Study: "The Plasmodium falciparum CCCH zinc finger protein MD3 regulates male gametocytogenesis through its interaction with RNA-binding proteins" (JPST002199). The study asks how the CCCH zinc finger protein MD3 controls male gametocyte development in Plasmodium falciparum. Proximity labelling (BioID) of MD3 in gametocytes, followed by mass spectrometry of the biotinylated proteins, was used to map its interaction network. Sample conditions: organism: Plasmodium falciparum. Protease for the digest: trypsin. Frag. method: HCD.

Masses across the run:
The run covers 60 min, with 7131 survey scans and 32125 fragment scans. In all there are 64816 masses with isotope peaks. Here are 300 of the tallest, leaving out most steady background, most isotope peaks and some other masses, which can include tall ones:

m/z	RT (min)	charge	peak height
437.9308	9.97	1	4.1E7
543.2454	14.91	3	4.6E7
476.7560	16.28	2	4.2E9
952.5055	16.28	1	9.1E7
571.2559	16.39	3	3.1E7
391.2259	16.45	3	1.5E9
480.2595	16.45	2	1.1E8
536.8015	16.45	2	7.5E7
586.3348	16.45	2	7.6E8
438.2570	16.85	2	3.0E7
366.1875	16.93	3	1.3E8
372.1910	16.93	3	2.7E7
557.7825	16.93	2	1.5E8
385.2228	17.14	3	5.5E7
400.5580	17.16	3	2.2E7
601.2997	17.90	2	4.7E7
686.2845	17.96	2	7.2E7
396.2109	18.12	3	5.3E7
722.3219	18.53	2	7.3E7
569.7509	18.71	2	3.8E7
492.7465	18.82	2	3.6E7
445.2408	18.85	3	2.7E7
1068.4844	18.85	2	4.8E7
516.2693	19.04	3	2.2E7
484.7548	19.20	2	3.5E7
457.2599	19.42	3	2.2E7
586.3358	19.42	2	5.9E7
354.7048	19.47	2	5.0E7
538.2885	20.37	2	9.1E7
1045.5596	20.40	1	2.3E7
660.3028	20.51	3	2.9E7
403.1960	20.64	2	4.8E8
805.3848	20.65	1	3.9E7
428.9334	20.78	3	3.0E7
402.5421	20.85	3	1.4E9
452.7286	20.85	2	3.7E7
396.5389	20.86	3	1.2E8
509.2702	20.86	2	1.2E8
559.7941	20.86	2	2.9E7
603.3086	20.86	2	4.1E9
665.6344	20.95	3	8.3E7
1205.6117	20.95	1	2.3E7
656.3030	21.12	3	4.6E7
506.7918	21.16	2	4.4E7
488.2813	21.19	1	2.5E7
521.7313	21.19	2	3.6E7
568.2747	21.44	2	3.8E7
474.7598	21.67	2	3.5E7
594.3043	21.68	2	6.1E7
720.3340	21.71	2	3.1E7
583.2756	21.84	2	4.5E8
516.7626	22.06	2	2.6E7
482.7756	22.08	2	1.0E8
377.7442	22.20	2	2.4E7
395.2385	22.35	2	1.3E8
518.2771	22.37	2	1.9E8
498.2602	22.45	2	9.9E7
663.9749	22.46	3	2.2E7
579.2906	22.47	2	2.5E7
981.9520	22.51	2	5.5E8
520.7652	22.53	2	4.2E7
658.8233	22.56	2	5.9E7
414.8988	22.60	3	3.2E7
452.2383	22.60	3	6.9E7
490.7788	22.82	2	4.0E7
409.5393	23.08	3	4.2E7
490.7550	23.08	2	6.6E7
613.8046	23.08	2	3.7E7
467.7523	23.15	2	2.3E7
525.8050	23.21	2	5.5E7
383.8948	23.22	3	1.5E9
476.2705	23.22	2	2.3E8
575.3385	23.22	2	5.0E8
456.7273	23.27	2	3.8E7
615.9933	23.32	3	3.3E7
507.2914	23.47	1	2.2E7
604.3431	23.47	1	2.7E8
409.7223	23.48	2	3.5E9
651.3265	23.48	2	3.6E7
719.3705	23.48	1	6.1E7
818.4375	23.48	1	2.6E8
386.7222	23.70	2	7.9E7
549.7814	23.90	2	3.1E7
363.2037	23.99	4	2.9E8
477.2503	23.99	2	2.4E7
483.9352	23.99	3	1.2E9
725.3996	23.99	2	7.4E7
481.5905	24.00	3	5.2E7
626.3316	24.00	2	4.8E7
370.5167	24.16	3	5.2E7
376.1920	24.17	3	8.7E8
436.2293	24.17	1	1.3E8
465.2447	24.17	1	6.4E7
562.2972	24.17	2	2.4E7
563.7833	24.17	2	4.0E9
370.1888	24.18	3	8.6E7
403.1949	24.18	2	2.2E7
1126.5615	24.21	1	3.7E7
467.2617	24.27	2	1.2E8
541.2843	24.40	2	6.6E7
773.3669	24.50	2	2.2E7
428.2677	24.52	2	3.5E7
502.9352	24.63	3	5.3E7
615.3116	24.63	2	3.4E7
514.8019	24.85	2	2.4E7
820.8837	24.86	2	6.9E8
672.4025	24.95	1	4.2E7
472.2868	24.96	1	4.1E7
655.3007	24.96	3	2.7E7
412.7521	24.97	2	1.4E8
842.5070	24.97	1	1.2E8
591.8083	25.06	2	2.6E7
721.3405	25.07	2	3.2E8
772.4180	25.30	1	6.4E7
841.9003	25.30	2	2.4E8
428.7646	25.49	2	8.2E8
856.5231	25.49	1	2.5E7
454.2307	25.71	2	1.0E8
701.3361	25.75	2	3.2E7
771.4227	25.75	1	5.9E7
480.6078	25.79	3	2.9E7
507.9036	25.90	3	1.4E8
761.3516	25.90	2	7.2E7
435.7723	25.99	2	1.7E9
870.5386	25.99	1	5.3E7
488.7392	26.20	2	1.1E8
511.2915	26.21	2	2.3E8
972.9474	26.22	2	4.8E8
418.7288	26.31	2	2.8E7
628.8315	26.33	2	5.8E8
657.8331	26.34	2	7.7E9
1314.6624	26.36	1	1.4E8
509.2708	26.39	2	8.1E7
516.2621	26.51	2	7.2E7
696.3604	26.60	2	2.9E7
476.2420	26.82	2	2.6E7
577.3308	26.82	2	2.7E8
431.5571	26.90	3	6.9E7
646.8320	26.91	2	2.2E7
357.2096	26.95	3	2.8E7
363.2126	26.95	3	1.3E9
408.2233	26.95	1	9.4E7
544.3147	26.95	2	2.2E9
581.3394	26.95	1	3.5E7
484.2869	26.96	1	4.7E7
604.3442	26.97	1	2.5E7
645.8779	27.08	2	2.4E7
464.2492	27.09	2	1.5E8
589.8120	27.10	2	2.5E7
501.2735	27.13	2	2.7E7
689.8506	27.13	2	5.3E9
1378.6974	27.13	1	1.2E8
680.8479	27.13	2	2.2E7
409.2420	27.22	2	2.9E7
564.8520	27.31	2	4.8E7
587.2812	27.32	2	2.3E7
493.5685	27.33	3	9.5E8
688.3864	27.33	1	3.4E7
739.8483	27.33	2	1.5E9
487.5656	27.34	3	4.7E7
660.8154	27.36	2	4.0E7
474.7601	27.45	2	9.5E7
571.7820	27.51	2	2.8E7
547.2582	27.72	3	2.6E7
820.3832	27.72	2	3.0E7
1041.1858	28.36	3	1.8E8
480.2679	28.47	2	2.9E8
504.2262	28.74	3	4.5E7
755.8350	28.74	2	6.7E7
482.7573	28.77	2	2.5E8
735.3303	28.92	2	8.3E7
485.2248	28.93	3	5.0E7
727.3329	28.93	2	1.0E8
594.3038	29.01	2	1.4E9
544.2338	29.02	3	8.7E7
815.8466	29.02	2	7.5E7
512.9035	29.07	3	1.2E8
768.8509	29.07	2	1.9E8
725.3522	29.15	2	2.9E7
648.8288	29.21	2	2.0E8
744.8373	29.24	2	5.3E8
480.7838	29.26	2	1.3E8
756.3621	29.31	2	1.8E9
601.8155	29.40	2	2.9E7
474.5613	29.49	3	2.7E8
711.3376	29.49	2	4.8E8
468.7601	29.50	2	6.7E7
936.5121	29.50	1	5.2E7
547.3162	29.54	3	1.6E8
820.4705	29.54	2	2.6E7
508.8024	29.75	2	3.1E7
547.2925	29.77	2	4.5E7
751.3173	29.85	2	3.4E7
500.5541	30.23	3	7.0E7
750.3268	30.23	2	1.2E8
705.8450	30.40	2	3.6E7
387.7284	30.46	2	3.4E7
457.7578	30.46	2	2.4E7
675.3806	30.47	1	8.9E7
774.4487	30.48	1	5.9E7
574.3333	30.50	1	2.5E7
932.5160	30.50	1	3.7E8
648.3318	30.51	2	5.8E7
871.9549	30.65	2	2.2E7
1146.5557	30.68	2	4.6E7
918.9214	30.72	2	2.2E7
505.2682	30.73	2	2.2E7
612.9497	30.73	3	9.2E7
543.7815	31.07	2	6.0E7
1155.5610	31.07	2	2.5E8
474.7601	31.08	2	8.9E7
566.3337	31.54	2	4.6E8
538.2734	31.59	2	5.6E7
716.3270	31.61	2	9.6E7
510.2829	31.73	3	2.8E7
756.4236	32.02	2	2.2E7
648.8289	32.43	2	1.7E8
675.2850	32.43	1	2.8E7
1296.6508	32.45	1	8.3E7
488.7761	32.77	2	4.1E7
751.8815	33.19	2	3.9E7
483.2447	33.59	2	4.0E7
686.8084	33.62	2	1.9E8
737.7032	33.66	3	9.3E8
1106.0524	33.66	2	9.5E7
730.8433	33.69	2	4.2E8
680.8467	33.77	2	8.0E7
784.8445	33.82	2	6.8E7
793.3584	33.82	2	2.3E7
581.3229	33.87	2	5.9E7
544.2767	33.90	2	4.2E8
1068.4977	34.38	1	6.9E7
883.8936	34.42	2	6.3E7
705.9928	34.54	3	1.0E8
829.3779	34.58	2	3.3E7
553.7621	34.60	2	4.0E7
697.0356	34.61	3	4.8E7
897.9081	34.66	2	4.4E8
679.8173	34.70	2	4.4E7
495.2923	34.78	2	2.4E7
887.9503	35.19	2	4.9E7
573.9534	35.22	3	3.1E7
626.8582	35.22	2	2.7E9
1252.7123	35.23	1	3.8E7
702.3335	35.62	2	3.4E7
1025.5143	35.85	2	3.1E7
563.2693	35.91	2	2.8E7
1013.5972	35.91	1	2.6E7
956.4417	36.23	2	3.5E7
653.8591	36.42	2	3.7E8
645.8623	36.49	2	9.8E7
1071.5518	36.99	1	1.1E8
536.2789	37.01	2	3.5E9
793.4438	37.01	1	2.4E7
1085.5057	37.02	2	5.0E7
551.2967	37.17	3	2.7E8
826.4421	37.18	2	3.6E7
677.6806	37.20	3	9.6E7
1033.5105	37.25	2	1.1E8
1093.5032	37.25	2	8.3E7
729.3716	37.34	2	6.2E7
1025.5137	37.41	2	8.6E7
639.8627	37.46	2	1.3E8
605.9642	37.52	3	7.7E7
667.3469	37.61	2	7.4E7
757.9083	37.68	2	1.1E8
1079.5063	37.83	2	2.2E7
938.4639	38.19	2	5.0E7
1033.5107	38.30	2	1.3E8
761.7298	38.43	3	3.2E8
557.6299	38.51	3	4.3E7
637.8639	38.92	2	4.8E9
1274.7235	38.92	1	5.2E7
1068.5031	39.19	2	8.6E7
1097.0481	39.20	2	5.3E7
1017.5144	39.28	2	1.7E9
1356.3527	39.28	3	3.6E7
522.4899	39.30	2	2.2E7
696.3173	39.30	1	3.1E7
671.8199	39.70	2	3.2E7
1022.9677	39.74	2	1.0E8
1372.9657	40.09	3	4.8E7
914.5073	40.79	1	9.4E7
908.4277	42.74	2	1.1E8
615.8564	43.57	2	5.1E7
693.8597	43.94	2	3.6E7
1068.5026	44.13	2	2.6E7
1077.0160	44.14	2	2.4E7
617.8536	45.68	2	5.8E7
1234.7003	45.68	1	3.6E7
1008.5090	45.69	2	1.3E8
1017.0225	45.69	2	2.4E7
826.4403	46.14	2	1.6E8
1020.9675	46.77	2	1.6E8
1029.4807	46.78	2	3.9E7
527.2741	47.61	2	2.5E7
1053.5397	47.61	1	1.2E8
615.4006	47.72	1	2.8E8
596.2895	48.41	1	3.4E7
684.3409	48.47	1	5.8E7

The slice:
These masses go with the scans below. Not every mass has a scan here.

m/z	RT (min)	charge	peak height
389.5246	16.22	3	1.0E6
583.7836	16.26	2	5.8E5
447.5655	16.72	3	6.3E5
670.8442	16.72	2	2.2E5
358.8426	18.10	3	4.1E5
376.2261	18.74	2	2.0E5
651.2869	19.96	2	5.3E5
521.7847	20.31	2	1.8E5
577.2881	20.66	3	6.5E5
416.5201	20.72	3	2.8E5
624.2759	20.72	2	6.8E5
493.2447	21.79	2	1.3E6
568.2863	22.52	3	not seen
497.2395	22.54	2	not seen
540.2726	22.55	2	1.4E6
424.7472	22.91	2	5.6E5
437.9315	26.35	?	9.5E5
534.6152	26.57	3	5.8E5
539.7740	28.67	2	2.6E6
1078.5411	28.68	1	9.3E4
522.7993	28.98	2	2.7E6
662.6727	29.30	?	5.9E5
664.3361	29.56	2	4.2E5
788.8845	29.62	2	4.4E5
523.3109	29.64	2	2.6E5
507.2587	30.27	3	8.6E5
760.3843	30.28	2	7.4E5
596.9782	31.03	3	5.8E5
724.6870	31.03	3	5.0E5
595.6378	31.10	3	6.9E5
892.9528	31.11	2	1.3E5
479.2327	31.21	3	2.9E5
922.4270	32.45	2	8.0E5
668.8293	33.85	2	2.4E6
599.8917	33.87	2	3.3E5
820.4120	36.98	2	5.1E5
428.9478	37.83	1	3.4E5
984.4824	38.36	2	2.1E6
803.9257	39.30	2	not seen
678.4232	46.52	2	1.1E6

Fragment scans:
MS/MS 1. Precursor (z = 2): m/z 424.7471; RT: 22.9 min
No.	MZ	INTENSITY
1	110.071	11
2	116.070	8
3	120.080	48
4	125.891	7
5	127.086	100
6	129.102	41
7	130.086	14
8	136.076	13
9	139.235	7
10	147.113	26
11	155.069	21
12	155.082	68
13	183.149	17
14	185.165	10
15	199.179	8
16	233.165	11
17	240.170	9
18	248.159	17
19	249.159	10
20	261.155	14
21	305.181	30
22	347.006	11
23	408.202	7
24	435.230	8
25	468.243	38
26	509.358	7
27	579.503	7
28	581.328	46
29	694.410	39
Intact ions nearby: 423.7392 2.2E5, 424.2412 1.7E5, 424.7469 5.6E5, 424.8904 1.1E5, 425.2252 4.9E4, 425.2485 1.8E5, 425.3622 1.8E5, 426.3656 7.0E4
Top hit: GPILYGTK
How sure: 99%
Interpreted peaks: [(147.113, "y1"), (248.159, "y2"), (305.181, "y3"), (468.243, "y4"), (581.328, "y5"), (694.410, "y6"), (155.082, "b2"), (129.102, "y1-H2O"), (130.086, "y1-NH3"), (127.086, "a2"), (240.170, "a3"), (136.076, "imm. Y")]

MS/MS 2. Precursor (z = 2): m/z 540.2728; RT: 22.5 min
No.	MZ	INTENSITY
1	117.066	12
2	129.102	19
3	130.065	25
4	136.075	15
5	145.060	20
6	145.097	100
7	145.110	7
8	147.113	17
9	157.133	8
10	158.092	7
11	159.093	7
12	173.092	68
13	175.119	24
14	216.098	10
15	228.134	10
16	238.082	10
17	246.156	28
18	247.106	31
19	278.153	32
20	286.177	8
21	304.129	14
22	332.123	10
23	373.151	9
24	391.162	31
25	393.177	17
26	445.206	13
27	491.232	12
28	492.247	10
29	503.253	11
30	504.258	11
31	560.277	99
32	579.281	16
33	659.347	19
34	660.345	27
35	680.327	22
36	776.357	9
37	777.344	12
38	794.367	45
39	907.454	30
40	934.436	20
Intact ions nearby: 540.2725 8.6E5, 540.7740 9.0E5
Top hit: TALNTSVDMK
How sure: 99%
Interpreted peaks: [(147.113, "y1"), (278.153, "y2"), (393.177, "y3"), (492.247, "y4"), (579.281, "y5"), (680.327, "y6"), (794.367, "y7"), (907.454, "y8"), (173.092, "b2"), (286.177, "b3"), (129.102, "y1-H2O"), (776.357, "y7-H2O"), (777.344, "y7-NH3"), (145.097, "a2"), (216.098, "int NT"), (228.134, "int LN")]

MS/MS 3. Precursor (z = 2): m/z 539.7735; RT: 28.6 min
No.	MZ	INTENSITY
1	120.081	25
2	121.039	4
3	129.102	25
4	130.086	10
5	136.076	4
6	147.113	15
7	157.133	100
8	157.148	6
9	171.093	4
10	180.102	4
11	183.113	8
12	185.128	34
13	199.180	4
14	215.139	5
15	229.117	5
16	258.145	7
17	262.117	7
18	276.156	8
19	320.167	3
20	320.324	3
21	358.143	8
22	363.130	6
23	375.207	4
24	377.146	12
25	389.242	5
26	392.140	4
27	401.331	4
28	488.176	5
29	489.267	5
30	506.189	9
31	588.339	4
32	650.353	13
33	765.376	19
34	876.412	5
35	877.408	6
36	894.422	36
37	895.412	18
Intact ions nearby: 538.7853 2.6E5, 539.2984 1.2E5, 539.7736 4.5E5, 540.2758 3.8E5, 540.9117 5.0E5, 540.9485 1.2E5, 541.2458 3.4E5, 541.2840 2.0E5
Top hit: ALEDFNIEK
How sure: 99%
Interpreted peaks: [(147.113, "y1"), (276.156, "y2"), (389.242, "y3"), (650.353, "y5"), (765.376, "y6"), (894.422, "y7"), (185.128, "b2"), (129.102, "y1-H2O"), (130.086, "y1-NH3"), (258.145, "y2-H2O"), (876.412, "y7-H2O"), (157.133, "a2"), (262.117, "int FN"), (377.146, "int DFN"), (506.189, "int EDFN"), (120.081, "imm. F")]

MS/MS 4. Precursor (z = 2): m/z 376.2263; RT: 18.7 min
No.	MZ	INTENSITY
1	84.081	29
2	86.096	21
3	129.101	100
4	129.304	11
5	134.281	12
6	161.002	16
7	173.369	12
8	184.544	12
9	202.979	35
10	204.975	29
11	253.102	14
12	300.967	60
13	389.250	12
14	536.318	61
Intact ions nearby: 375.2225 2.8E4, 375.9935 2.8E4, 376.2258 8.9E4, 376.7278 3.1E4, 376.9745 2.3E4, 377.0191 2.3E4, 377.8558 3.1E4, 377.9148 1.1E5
Top hit: KAYGKGK
How sure: 60%
Interpreted peaks: [(389.250, "y4"), (129.101, "y1-H2O"), (84.081, "imm. K-NH3")]

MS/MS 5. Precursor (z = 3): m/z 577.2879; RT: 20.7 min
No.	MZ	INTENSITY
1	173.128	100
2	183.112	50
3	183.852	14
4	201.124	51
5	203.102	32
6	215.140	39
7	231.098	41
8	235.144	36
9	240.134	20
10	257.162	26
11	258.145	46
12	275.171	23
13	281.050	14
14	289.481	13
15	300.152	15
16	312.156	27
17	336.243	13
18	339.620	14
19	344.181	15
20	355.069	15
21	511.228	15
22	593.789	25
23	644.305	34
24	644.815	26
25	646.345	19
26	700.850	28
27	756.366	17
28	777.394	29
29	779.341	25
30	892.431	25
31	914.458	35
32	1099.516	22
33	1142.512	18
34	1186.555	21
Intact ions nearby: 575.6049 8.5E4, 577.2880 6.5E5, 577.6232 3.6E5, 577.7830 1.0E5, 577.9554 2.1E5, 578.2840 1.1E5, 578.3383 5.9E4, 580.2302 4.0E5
Top hit: VTELTSNAHMNGSIQK
How sure: 99%
Interpreted peaks: [(275.171, "y2"), (646.345, "y6"), (777.394, "y7"), (914.458, "y8"), (1099.516, "y10"), (1186.555, "y11"), (593.789, "y11++"), (644.305, "y12++"), (700.850, "y13++"), (201.124, "b2"), (257.162, "y2-H2O"), (258.145, "y2-NH3"), (756.366, "y14-H2O++"), (183.112, "b2-H2O"), (312.156, "b3-H2O"), (173.128, "a2"), (203.102, "int TE-CO"), (215.140, "int LT"), (231.098, "int TE"), (344.181, "int TEL")]

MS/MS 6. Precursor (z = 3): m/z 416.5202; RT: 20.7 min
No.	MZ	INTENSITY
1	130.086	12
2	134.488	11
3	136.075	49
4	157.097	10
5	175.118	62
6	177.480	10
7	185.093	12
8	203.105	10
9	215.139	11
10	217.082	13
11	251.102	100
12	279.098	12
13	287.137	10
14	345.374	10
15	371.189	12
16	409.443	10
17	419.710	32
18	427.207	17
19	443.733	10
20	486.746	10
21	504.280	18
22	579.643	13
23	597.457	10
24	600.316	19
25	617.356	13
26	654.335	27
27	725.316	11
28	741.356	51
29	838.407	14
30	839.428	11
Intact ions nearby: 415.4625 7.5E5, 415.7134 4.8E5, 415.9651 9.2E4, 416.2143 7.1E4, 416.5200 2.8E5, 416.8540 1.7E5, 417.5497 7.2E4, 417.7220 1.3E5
Top hit: DYMPSNLHDR
How sure: 99%
Interpreted peaks: [(175.118, "y1"), (427.207, "y3"), (654.335, "y5"), (741.356, "y6"), (371.189, "y6++"), (838.407, "y7"), (419.710, "y7++"), (279.098, "b2"), (251.102, "a2"), (157.097, "int PS-CO"), (185.093, "int PS"), (136.075, "imm. Y")]

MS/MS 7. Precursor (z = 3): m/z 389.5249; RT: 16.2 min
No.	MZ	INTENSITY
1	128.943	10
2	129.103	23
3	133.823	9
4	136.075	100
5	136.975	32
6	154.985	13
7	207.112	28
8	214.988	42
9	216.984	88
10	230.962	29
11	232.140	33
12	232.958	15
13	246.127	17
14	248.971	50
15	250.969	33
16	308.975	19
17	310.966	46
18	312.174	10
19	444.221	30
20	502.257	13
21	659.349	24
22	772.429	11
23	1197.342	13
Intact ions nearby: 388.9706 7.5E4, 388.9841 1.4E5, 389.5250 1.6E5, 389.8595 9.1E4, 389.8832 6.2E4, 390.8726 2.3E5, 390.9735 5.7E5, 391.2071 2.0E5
Top hit: YAC(+57.02)LSKPDGR
How sure: 99%
Interpreted peaks: [(232.140, "y2"), (444.221, "y4"), (659.349, "y6"), (772.429, "y7"), (502.257, "y9++"), (207.112, "a2"), (136.075, "imm. Y")]

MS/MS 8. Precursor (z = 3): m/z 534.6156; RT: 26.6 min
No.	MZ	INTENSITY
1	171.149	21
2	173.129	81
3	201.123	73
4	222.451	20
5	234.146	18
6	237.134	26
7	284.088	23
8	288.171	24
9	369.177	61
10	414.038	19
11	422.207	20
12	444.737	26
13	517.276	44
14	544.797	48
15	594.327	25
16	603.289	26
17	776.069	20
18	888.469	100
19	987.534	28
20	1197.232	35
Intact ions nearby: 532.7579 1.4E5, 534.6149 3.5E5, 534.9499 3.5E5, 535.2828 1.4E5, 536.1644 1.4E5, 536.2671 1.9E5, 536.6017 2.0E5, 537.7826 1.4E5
Top hit: EGDIVTVGQCRPLSK
How sure: 90%
Interpreted peaks: [(234.146, "y2"), (888.469, "y8"), (444.737, "y8++"), (987.534, "y9"), (544.797, "y10++"), (594.327, "y11++"), (284.088, "b3-H2O")]

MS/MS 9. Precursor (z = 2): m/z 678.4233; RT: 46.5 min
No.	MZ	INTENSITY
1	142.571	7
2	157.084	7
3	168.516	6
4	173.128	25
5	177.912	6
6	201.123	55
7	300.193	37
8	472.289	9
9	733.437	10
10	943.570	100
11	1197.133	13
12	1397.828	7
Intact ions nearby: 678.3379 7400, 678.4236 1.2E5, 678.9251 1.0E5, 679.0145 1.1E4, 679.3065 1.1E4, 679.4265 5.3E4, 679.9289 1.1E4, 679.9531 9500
Top hit: SLVIPIAVQFIR
How sure: 90%
Interpreted peaks: [(733.437, "y6"), (943.570, "y8"), (472.289, "y8++"), (201.123, "b2"), (300.193, "b3"), (173.128, "a2")]

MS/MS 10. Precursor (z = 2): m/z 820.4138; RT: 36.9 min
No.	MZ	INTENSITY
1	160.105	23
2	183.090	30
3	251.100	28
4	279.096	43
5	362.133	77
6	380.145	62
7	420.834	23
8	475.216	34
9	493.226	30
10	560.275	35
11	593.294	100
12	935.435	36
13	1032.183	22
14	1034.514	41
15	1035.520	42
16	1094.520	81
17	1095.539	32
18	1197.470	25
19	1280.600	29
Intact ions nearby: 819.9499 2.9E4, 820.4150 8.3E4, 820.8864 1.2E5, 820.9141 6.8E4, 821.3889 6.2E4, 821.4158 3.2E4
Top hit: DYTLIVVQDPYADK
How sure: 90%
Interpreted peaks: [(593.294, "y5"), (935.435, "y8"), (1034.514, "y9"), (279.096, "b2"), (380.145, "b3"), (493.226, "b4"), (362.133, "b3-H2O"), (475.216, "b4-H2O"), (251.100, "a2"), (1035.520, "y9 isotope")]

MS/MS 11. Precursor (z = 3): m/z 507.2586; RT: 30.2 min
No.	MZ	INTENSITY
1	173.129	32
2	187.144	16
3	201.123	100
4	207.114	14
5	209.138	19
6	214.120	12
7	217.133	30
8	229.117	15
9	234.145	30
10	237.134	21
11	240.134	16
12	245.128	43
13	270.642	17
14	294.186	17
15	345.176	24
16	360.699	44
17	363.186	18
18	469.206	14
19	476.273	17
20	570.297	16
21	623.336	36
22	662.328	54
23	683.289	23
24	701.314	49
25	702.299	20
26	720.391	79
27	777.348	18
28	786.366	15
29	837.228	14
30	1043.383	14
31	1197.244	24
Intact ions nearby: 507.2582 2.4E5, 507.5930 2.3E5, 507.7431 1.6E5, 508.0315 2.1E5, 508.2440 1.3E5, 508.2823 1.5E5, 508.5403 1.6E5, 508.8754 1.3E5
Top hit: EKNDVDVPFIESK
How sure: 99%
Interpreted peaks: [(234.145, "y2"), (363.186, "y3"), (476.273, "y4"), (623.336, "y5"), (720.391, "y6"), (360.699, "y6++"), (701.314, "b6"), (345.176, "y3-H2O"), (240.134, "b2-H2O"), (469.206, "b4-H2O"), (683.289, "b6-H2O"), (570.297, "b10-H2O++"), (217.133, "int PF-CO"), (245.128, "int PF")]

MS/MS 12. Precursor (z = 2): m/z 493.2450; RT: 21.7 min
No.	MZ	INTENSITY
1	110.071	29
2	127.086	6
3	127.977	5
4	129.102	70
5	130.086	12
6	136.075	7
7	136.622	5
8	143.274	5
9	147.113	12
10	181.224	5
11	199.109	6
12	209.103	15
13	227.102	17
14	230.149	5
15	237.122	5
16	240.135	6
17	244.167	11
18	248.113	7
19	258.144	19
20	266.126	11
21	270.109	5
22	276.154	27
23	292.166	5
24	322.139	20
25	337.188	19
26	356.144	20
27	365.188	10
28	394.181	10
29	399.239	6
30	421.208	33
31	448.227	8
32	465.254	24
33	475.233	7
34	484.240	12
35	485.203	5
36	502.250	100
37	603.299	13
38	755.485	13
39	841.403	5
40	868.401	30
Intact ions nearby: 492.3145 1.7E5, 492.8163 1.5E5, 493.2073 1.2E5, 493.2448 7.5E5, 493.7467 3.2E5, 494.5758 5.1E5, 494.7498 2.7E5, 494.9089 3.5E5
Top hit: PEEKEPEK
How sure: 65%
Interpreted peaks: [(147.113, "y1"), (276.154, "y2"), (502.250, "y4"), (227.102, "b2"), (356.144, "b3"), (484.240, "b4"), (129.102, "y1-H2O"), (130.086, "y1-NH3"), (258.144, "y2-H2O"), (199.109, "a2")]

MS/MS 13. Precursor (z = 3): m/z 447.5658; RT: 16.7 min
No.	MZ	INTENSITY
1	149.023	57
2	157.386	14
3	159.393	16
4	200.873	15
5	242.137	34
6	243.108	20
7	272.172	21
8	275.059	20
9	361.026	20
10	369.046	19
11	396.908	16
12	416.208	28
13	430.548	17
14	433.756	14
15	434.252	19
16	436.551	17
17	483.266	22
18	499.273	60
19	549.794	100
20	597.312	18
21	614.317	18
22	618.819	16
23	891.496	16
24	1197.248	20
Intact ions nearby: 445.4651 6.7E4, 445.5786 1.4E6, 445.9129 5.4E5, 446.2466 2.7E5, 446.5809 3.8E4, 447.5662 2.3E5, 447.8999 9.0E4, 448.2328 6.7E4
Top hit: NQTMIRNPNPR
How sure: 99%
Interpreted peaks: [(272.172, "y2"), (483.266, "y4"), (242.137, "y4++"), (597.312, "y5"), (433.756, "y7++"), (499.273, "y8++"), (549.794, "y9++"), (243.108, "b2")]

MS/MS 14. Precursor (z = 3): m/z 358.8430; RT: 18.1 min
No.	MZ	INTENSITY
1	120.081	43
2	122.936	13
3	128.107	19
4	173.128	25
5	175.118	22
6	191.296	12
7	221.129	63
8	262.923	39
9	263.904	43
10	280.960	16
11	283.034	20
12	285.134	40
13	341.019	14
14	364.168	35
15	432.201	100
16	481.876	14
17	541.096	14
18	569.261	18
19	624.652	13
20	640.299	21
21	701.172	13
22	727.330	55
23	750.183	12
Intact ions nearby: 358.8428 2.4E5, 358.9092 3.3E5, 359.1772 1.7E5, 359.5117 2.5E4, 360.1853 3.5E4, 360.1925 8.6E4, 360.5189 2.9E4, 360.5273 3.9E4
Top hit: VTFSAHPC(+57.02)R
How sure: 99%
Interpreted peaks: [(175.118, "y1"), (432.201, "y3"), (569.261, "y4"), (285.134, "y4++"), (640.299, "y5"), (727.330, "y6"), (364.168, "y6++"), (173.128, "a2"), (120.081, "imm. F")]

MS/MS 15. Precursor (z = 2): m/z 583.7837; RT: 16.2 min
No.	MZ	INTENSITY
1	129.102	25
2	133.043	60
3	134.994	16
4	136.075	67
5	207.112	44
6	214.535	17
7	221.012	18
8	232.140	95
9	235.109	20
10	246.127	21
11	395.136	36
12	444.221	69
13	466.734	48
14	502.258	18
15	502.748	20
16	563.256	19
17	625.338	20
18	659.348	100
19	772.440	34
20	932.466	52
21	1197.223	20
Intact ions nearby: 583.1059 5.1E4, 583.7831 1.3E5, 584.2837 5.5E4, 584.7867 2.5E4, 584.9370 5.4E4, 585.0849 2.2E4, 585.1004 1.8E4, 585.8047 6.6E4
The same neutral mass as scan 7, in a different charge state and at about the same time. The peaks in common include that scan's y2, y4, y6, y7 and y9++.
Top hit: YAC(+57.02)LSKPDGR
How sure: 99%
Interpreted peaks: [(232.140, "y2"), (444.221, "y4"), (659.348, "y6"), (772.440, "y7"), (932.466, "y8"), (466.734, "y8++"), (502.258, "y9++"), (235.109, "b2"), (395.136, "b3"), (207.112, "a2"), (133.043, "imm. C(cam)"), (136.075, "imm. Y")]

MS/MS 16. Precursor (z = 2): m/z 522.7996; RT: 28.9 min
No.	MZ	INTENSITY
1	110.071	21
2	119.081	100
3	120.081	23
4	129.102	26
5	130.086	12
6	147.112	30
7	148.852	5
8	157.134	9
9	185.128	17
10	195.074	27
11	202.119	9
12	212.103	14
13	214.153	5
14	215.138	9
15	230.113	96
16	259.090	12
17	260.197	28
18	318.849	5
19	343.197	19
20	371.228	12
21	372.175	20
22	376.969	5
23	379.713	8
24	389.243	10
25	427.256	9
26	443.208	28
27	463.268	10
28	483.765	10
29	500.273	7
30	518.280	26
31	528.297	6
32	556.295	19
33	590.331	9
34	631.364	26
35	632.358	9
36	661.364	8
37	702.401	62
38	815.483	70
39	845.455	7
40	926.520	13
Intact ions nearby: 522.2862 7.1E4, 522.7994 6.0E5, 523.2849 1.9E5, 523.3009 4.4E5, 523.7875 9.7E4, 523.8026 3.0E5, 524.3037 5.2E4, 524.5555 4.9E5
Top hit: TQLAIEEIK
How sure: 80%
Close rivals: TQLALEEIK (20%)
I/L variants: identical fragment masses.
Interpreted peaks for the first candidate: [(147.112, "y1"), (260.197, "y2"), (518.280, "y4"), (631.364, "y5"), (702.401, "y6"), (815.483, "y7"), (230.113, "b2"), (343.197, "b3"), (129.102, "y1-H2O"), (130.086, "y1-NH3"), (371.228, "y3-H2O"), (500.273, "y4-H2O"), (926.520, "y8-NH3"), (463.268, "y8-H2O++"), (212.103, "b2-H2O"), (202.119, "a2"), (157.134, "int LA-CO"), (185.128, "int LA"), (259.090, "int EE"), (372.175, "int IEE"), (427.256, "int LAIE")]

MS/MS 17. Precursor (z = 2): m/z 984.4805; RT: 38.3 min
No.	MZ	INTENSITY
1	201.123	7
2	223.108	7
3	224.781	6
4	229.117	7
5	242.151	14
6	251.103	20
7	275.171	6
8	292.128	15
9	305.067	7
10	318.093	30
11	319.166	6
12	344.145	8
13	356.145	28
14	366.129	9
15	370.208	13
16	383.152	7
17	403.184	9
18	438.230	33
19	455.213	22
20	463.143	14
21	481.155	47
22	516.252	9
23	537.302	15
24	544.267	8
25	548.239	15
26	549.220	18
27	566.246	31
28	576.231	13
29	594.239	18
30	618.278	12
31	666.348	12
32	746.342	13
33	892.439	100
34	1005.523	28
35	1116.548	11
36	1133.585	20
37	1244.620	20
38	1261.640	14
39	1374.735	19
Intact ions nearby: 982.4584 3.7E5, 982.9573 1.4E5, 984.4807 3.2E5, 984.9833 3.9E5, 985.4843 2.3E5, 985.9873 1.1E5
Top hit: YSDDILQQLPEEVYQK
How sure: 99%
Interpreted peaks: [(275.171, "y2"), (438.230, "y3"), (537.302, "y4"), (666.348, "y5"), (892.439, "y7"), (1005.523, "y8"), (1133.585, "y9"), (1261.640, "y10"), (1374.735, "y11"), (251.103, "b2"), (366.129, "b3"), (481.155, "b4"), (594.239, "b5"), (1116.548, "y9-NH3"), (1244.620, "y10-NH3"), (463.143, "b4-H2O"), (576.231, "b5-H2O"), (223.108, "a2"), (566.246, "a5"), (201.123, "int DI-CO"), (229.117, "int DI"), (242.151, "int LQ"), (292.128, "int YQ"), (318.093, "int SDD"), (344.145, "int DDI"), (356.145, "int PEE"), (370.208, "int LQQ"), (455.213, "int PEEV"), (618.278, "int PEEVY")]

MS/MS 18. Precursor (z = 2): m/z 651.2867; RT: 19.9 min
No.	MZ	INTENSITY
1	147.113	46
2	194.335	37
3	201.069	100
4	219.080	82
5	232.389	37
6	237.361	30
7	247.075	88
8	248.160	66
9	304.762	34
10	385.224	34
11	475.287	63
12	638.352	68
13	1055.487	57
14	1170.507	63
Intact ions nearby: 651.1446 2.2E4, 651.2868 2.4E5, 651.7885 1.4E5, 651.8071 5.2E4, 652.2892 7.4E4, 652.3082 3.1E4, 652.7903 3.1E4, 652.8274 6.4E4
Top hit: MDSSNEYNITK
How sure: 99%
Interpreted peaks: [(147.113, "y1"), (248.160, "y2"), (475.287, "y4"), (638.352, "y5"), (247.075, "b2"), (219.080, "a2")]

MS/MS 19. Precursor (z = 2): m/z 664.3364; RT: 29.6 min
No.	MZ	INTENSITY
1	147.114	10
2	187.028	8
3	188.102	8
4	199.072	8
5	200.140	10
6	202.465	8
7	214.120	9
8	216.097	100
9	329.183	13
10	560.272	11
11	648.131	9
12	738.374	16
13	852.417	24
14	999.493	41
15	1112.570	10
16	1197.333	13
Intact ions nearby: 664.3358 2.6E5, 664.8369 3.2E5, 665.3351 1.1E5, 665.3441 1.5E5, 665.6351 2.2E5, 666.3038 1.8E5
Top hit: TNIFNNSYNIK
How sure: 99%
Interpreted peaks: [(147.114, "y1"), (738.374, "y6"), (852.417, "y7"), (999.493, "y8"), (1112.570, "y9"), (216.097, "b2"), (329.183, "b3"), (199.072, "b2-NH3"), (188.102, "a2")]

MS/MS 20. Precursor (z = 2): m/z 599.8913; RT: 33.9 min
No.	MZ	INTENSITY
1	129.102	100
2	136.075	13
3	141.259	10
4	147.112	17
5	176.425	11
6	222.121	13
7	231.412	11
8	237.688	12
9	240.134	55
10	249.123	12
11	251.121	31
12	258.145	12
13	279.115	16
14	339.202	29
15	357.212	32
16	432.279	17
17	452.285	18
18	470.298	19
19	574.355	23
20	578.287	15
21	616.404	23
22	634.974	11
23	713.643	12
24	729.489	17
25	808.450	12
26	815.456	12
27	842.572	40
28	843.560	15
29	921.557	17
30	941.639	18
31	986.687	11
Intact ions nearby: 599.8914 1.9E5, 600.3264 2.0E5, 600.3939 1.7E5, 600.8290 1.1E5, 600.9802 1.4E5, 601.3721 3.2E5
Top hit: EKVIIALTAIK
How sure: 99%
Interpreted peaks: [(147.112, "y1"), (432.279, "y4"), (616.404, "y6"), (729.489, "y7"), (842.572, "y8"), (941.639, "y9"), (258.145, "b2"), (357.212, "b3"), (470.298, "b4"), (129.102, "y1-H2O"), (240.134, "b2-H2O"), (339.202, "b3-H2O"), (452.285, "b4-H2O")]

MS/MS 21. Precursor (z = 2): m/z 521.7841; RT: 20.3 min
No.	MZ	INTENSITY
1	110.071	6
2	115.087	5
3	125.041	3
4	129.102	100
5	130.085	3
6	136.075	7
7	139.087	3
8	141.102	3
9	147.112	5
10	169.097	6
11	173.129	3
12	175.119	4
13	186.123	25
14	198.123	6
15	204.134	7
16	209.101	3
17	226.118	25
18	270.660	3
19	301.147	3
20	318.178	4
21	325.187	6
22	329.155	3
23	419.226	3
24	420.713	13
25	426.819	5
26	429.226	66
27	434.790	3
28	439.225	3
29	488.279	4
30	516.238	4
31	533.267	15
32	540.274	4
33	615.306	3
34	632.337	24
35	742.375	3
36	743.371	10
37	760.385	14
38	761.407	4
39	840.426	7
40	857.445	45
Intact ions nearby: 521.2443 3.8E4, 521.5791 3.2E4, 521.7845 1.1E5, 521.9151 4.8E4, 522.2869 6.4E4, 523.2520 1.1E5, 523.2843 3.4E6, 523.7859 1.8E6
Top hit: GKPQVNTNGK
How sure: 99%
Interpreted peaks: [(147.112, "y1"), (204.134, "y2"), (318.178, "y3"), (419.226, "y4"), (533.267, "y5"), (632.337, "y6"), (760.385, "y7"), (857.445, "y8"), (429.226, "y8++"), (186.123, "b2"), (129.102, "y1-H2O"), (130.085, "y1-NH3"), (301.147, "y3-NH3"), (516.238, "y5-NH3"), (615.306, "y6-NH3"), (742.375, "y7-H2O"), (743.371, "y7-NH3"), (840.426, "y8-NH3"), (420.713, "y8-NH3++"), (169.097, "b2-NH3"), (198.123, "int PQ-CO"), (226.118, "int PQ"), (325.187, "int PQV"), (540.274, "int PQVNT")]

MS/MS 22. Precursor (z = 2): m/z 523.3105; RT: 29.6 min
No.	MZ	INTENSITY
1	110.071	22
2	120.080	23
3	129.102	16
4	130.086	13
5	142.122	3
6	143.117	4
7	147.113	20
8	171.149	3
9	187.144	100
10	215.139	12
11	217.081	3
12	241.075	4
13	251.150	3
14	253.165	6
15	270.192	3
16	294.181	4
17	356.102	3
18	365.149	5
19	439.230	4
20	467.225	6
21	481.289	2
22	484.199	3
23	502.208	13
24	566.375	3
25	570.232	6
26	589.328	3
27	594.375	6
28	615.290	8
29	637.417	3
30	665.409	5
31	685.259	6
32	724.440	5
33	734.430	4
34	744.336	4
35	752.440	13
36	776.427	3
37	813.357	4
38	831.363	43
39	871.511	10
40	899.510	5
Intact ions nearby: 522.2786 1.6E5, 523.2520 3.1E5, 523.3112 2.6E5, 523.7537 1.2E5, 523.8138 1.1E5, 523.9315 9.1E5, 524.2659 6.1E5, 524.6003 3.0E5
Top hit: IRPNIASFK
How sure: 99%
Interpreted peaks: [(147.113, "y1"), (294.181, "y2"), (776.427, "y7"), (270.192, "b2"), (481.289, "b4"), (594.375, "b5"), (665.409, "b6"), (752.440, "b7"), (899.510, "b8"), (129.102, "y1-H2O"), (130.086, "y1-NH3"), (253.165, "b2-NH3"), (734.430, "b7-H2O"), (566.375, "a5"), (637.417, "a6"), (871.511, "a8"), (120.080, "imm. F")]

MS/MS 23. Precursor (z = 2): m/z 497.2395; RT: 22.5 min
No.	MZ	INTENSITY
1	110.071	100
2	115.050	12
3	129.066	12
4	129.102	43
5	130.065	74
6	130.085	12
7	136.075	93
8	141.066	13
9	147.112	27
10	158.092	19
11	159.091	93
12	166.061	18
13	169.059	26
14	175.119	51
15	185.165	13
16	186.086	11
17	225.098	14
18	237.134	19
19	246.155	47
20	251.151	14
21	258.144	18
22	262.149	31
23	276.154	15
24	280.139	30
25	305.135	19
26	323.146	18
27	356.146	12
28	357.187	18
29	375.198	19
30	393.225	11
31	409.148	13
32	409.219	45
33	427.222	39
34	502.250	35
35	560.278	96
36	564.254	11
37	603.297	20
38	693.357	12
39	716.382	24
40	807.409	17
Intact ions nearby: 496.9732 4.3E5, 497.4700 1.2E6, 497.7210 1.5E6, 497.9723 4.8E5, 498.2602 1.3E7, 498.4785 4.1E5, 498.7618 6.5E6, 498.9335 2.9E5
Top hit: EGGGGNIFSR
How sure: 99%
Interpreted peaks: [(175.119, "y1"), (262.149, "y2"), (409.219, "y3"), (693.357, "y6"), (807.409, "y8"), (158.092, "y1-NH3"), (169.059, "b2-H2O")]

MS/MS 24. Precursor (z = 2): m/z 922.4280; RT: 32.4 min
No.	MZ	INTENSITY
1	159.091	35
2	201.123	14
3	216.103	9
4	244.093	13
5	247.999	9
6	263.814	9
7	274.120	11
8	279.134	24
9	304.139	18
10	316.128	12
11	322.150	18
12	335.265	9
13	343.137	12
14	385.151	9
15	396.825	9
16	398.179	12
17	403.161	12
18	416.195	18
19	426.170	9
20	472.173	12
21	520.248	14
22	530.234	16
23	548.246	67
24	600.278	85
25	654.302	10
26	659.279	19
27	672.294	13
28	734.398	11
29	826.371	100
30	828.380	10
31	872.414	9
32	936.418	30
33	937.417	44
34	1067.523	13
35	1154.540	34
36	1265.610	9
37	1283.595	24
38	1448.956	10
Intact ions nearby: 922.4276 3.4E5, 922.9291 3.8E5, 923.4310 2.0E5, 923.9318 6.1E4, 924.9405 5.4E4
Top hit: LSSSWESLQPEPSHPY
How sure: 99%
Interpreted peaks: [(279.134, "y2"), (416.195, "y3"), (600.278, "y5"), (826.371, "y7"), (1067.523, "y9"), (1154.540, "y10"), (1283.595, "y11"), (201.123, "b2"), (398.179, "y3-H2O"), (936.418, "y8-H2O"), (937.417, "y8-NH3"), (672.294, "b6-H2O"), (872.414, "b8-H2O"), (274.120, "int SW"), (304.139, "int PSH-H2O"), (316.128, "int WE"), (322.150, "int PSH"), (385.151, "int SWE-H2O"), (403.161, "int SWE"), (548.246, "int PEPSH"), (159.091, "imm. W")]

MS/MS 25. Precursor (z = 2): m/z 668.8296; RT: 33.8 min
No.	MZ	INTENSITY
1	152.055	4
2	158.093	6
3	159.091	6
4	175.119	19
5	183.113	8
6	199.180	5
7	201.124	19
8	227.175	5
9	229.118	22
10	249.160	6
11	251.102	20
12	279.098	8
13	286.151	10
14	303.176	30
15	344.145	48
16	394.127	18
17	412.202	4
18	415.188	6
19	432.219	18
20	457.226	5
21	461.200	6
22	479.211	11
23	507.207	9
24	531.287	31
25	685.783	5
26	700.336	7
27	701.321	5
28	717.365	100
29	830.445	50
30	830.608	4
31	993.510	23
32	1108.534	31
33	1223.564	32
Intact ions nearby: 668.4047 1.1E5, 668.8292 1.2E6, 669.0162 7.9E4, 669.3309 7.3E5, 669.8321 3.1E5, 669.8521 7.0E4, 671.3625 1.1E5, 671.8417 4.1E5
Top hit: IDDYLWVEQR
How sure: 99%
Interpreted peaks: [(175.119, "y1"), (303.176, "y2"), (432.219, "y3"), (531.287, "y4"), (717.365, "y5"), (830.445, "y6"), (993.510, "y7"), (1108.534, "y8"), (1223.564, "y9"), (229.118, "b2"), (344.145, "b3"), (507.207, "b4"), (158.093, "y1-NH3"), (286.151, "y2-NH3"), (415.188, "y3-NH3"), (700.336, "y5-NH3"), (201.124, "a2"), (479.211, "a4"), (251.102, "int DY-CO"), (279.098, "int DY"), (159.091, "imm. W")]

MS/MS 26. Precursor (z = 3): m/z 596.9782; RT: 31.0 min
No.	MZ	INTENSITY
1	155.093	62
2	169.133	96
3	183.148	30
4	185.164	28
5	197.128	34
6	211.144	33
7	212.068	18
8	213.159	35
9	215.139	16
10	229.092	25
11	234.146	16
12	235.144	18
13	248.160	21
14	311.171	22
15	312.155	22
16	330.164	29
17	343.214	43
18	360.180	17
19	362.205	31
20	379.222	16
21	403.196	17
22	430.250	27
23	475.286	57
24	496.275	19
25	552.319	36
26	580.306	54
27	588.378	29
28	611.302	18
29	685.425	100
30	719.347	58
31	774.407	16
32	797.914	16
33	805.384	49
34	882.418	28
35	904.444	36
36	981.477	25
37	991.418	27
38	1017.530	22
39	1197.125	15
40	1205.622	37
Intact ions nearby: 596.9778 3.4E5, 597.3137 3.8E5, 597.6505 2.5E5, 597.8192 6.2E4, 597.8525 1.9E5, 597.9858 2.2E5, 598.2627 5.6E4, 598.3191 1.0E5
Top hit: NNNNNKYEIPIIGASK
How sure: 90%
Interpreted peaks: [(234.146, "y2"), (362.205, "y4"), (475.286, "y5"), (588.378, "y6"), (685.425, "y7"), (343.214, "y7++"), (229.092, "b2"), (991.418, "b8"), (212.068, "b2-NH3")]

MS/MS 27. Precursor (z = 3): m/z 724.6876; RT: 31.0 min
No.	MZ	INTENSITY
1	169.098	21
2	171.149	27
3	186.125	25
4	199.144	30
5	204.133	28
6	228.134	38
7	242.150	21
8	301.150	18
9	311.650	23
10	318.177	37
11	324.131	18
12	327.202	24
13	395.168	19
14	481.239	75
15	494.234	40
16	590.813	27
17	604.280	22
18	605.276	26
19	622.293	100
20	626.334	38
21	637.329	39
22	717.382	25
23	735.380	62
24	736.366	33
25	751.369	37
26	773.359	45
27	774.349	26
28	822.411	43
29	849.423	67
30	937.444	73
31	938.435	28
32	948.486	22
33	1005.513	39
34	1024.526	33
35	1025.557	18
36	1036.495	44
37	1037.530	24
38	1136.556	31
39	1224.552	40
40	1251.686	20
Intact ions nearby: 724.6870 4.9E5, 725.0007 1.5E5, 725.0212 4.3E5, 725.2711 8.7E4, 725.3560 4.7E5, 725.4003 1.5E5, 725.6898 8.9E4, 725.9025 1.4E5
Top hit: EHGAVQINVGMVDANGVYNGK
How sure: 98%
Interpreted peaks: [(204.133, "y2"), (318.177, "y3"), (481.239, "y4"), (637.329, "y6"), (751.369, "y7"), (822.411, "y8"), (937.444, "y9"), (1036.495, "y10"), (1224.552, "y12"), (324.131, "b3"), (395.168, "b4"), (494.234, "b5"), (622.293, "b6"), (311.650, "b6++"), (735.380, "b7"), (849.423, "b8"), (948.486, "b9"), (1005.513, "b10"), (1136.556, "b11"), (186.125, "y2-H2O"), (301.150, "y3-NH3"), (604.280, "b6-H2O"), (605.276, "b6-NH3"), (228.134, "int VQ"), (242.150, "int QI"), (327.202, "int INV")]

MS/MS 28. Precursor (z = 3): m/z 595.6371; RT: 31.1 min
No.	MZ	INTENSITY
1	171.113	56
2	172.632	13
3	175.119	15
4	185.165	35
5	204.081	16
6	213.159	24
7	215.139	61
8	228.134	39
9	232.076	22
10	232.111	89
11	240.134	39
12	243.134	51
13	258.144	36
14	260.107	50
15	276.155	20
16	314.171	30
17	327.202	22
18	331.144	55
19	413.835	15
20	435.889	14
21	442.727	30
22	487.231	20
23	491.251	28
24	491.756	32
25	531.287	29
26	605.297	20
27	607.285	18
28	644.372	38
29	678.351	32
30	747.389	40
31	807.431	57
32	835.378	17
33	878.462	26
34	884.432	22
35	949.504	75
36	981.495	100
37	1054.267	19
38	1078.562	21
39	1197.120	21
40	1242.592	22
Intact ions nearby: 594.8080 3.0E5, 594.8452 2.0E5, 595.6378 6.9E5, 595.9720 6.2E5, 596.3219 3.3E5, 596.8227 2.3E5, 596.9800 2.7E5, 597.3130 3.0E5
Top hit: VAC(+57.02)VINFPHGTDVVEK
How sure: 99%
Interpreted peaks: [(276.155, "y2"), (747.389, "y7"), (884.432, "y8"), (442.727, "y8++"), (981.495, "y9"), (491.251, "y9++"), (1242.592, "y11"), (678.351, "y12++"), (171.113, "b2"), (331.144, "b3"), (258.144, "y2-H2O"), (327.202, "int VIN"), (487.231, "int C(+57.02)VIN"), (607.285, "int PHGTDV"), (491.756, "y9++ isotope")]
Another precursor seems to contribute: LEAAYLDLQR [z=2] - y1 175.119, b2 243.134, b3 314.171, y4 531.287, y5 644.372, y6 807.431, y8 949.504

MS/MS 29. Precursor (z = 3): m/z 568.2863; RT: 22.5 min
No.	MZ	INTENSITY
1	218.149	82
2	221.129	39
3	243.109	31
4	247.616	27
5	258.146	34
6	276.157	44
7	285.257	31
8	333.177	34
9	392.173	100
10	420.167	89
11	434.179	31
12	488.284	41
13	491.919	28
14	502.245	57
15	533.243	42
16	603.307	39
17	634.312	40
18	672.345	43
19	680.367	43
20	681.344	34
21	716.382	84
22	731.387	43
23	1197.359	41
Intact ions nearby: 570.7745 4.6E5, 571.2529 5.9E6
Top hit: unidentified

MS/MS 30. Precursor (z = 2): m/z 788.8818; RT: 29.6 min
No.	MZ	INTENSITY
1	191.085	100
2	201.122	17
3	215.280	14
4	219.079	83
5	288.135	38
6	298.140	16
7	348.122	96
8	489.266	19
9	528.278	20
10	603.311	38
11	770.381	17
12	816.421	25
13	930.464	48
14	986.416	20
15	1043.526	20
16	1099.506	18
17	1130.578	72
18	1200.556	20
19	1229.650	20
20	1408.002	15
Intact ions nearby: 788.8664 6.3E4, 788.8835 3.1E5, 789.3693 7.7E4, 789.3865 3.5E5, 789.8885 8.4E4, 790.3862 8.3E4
Top hit: SMEVSLNNVNNDIK
How sure: 99%
Interpreted peaks: [(489.266, "y4"), (603.311, "y5"), (816.421, "y7"), (930.464, "y8"), (1130.578, "y10"), (1229.650, "y11"), (219.079, "b2"), (348.122, "b3"), (191.085, "a2"), (201.122, "int SL")]

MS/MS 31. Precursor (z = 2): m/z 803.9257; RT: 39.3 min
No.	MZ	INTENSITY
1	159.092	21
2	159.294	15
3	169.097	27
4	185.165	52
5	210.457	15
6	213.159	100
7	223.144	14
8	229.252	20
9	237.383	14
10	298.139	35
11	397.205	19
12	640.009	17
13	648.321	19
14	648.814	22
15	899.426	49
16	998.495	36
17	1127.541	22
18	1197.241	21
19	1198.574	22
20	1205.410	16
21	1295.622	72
Top hit: LVVPAEVGGFEGAFSK
How sure: 90%
Interpreted peaks: [(899.426, "y9"), (998.495, "y10"), (1127.541, "y11"), (1198.574, "y12"), (1295.622, "y13"), (648.321, "y13++"), (213.159, "b2"), (185.165, "a2"), (169.097, "int PA"), (298.139, "int PAE"), (397.205, "int VPAE")]

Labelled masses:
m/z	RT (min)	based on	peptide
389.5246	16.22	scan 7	YAC(+57.02)LSKPDGR
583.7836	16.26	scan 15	YAC(+57.02)LSKPDGR
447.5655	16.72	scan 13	NQTMIRNPNPR
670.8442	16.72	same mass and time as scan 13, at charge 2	NQTMIRNPNPR
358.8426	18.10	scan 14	VTFSAHPC(+57.02)R
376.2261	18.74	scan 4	KAYGKGK (uncertain)
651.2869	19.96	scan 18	MDSSNEYNITK
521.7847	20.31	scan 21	GKPQVNTNGK
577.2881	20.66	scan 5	VTELTSNAHMNGSIQK
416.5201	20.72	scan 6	DYMPSNLHDR
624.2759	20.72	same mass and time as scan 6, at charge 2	DYMPSNLHDR
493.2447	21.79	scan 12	PEEKEPEK (uncertain)
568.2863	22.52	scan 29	unassigned
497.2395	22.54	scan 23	EGGGGNIFSR
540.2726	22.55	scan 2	TALNTSVDMK
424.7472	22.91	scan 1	GPILYGTK
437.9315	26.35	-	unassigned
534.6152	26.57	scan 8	EGDIVTVGQCRPLSK
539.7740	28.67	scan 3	ALEDFNIEK
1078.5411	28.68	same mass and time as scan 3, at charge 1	ALEDFNIEK
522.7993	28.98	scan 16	TQLAIEEIK (I or L uncertain)
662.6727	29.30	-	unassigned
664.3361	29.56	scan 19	TNIFNNSYNIK
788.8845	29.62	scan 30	SMEVSLNNVNNDIK
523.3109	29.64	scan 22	IRPNIASFK
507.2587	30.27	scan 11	EKNDVDVPFIESK
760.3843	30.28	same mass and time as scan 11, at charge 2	EKNDVDVPFIESK
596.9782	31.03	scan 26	NNNNNKYEIPIIGASK
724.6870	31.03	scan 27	EHGAVQINVGMVDANGVYNGK
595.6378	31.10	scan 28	VAC(+57.02)VINFPHGTDVVEK
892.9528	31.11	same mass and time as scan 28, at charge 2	VAC(+57.02)VINFPHGTDVVEK
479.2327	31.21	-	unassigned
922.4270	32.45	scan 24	LSSSWESLQPEPSHPY
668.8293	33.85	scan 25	IDDYLWVEQR
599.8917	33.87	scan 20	EKVIIALTAIK
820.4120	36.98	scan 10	DYTLIVVQDPYADK
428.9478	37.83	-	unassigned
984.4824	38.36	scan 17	YSDDILQQLPEEVYQK
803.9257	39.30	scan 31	LVVPAEVGGFEGAFSK
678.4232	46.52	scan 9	SLVIPIAVQFIR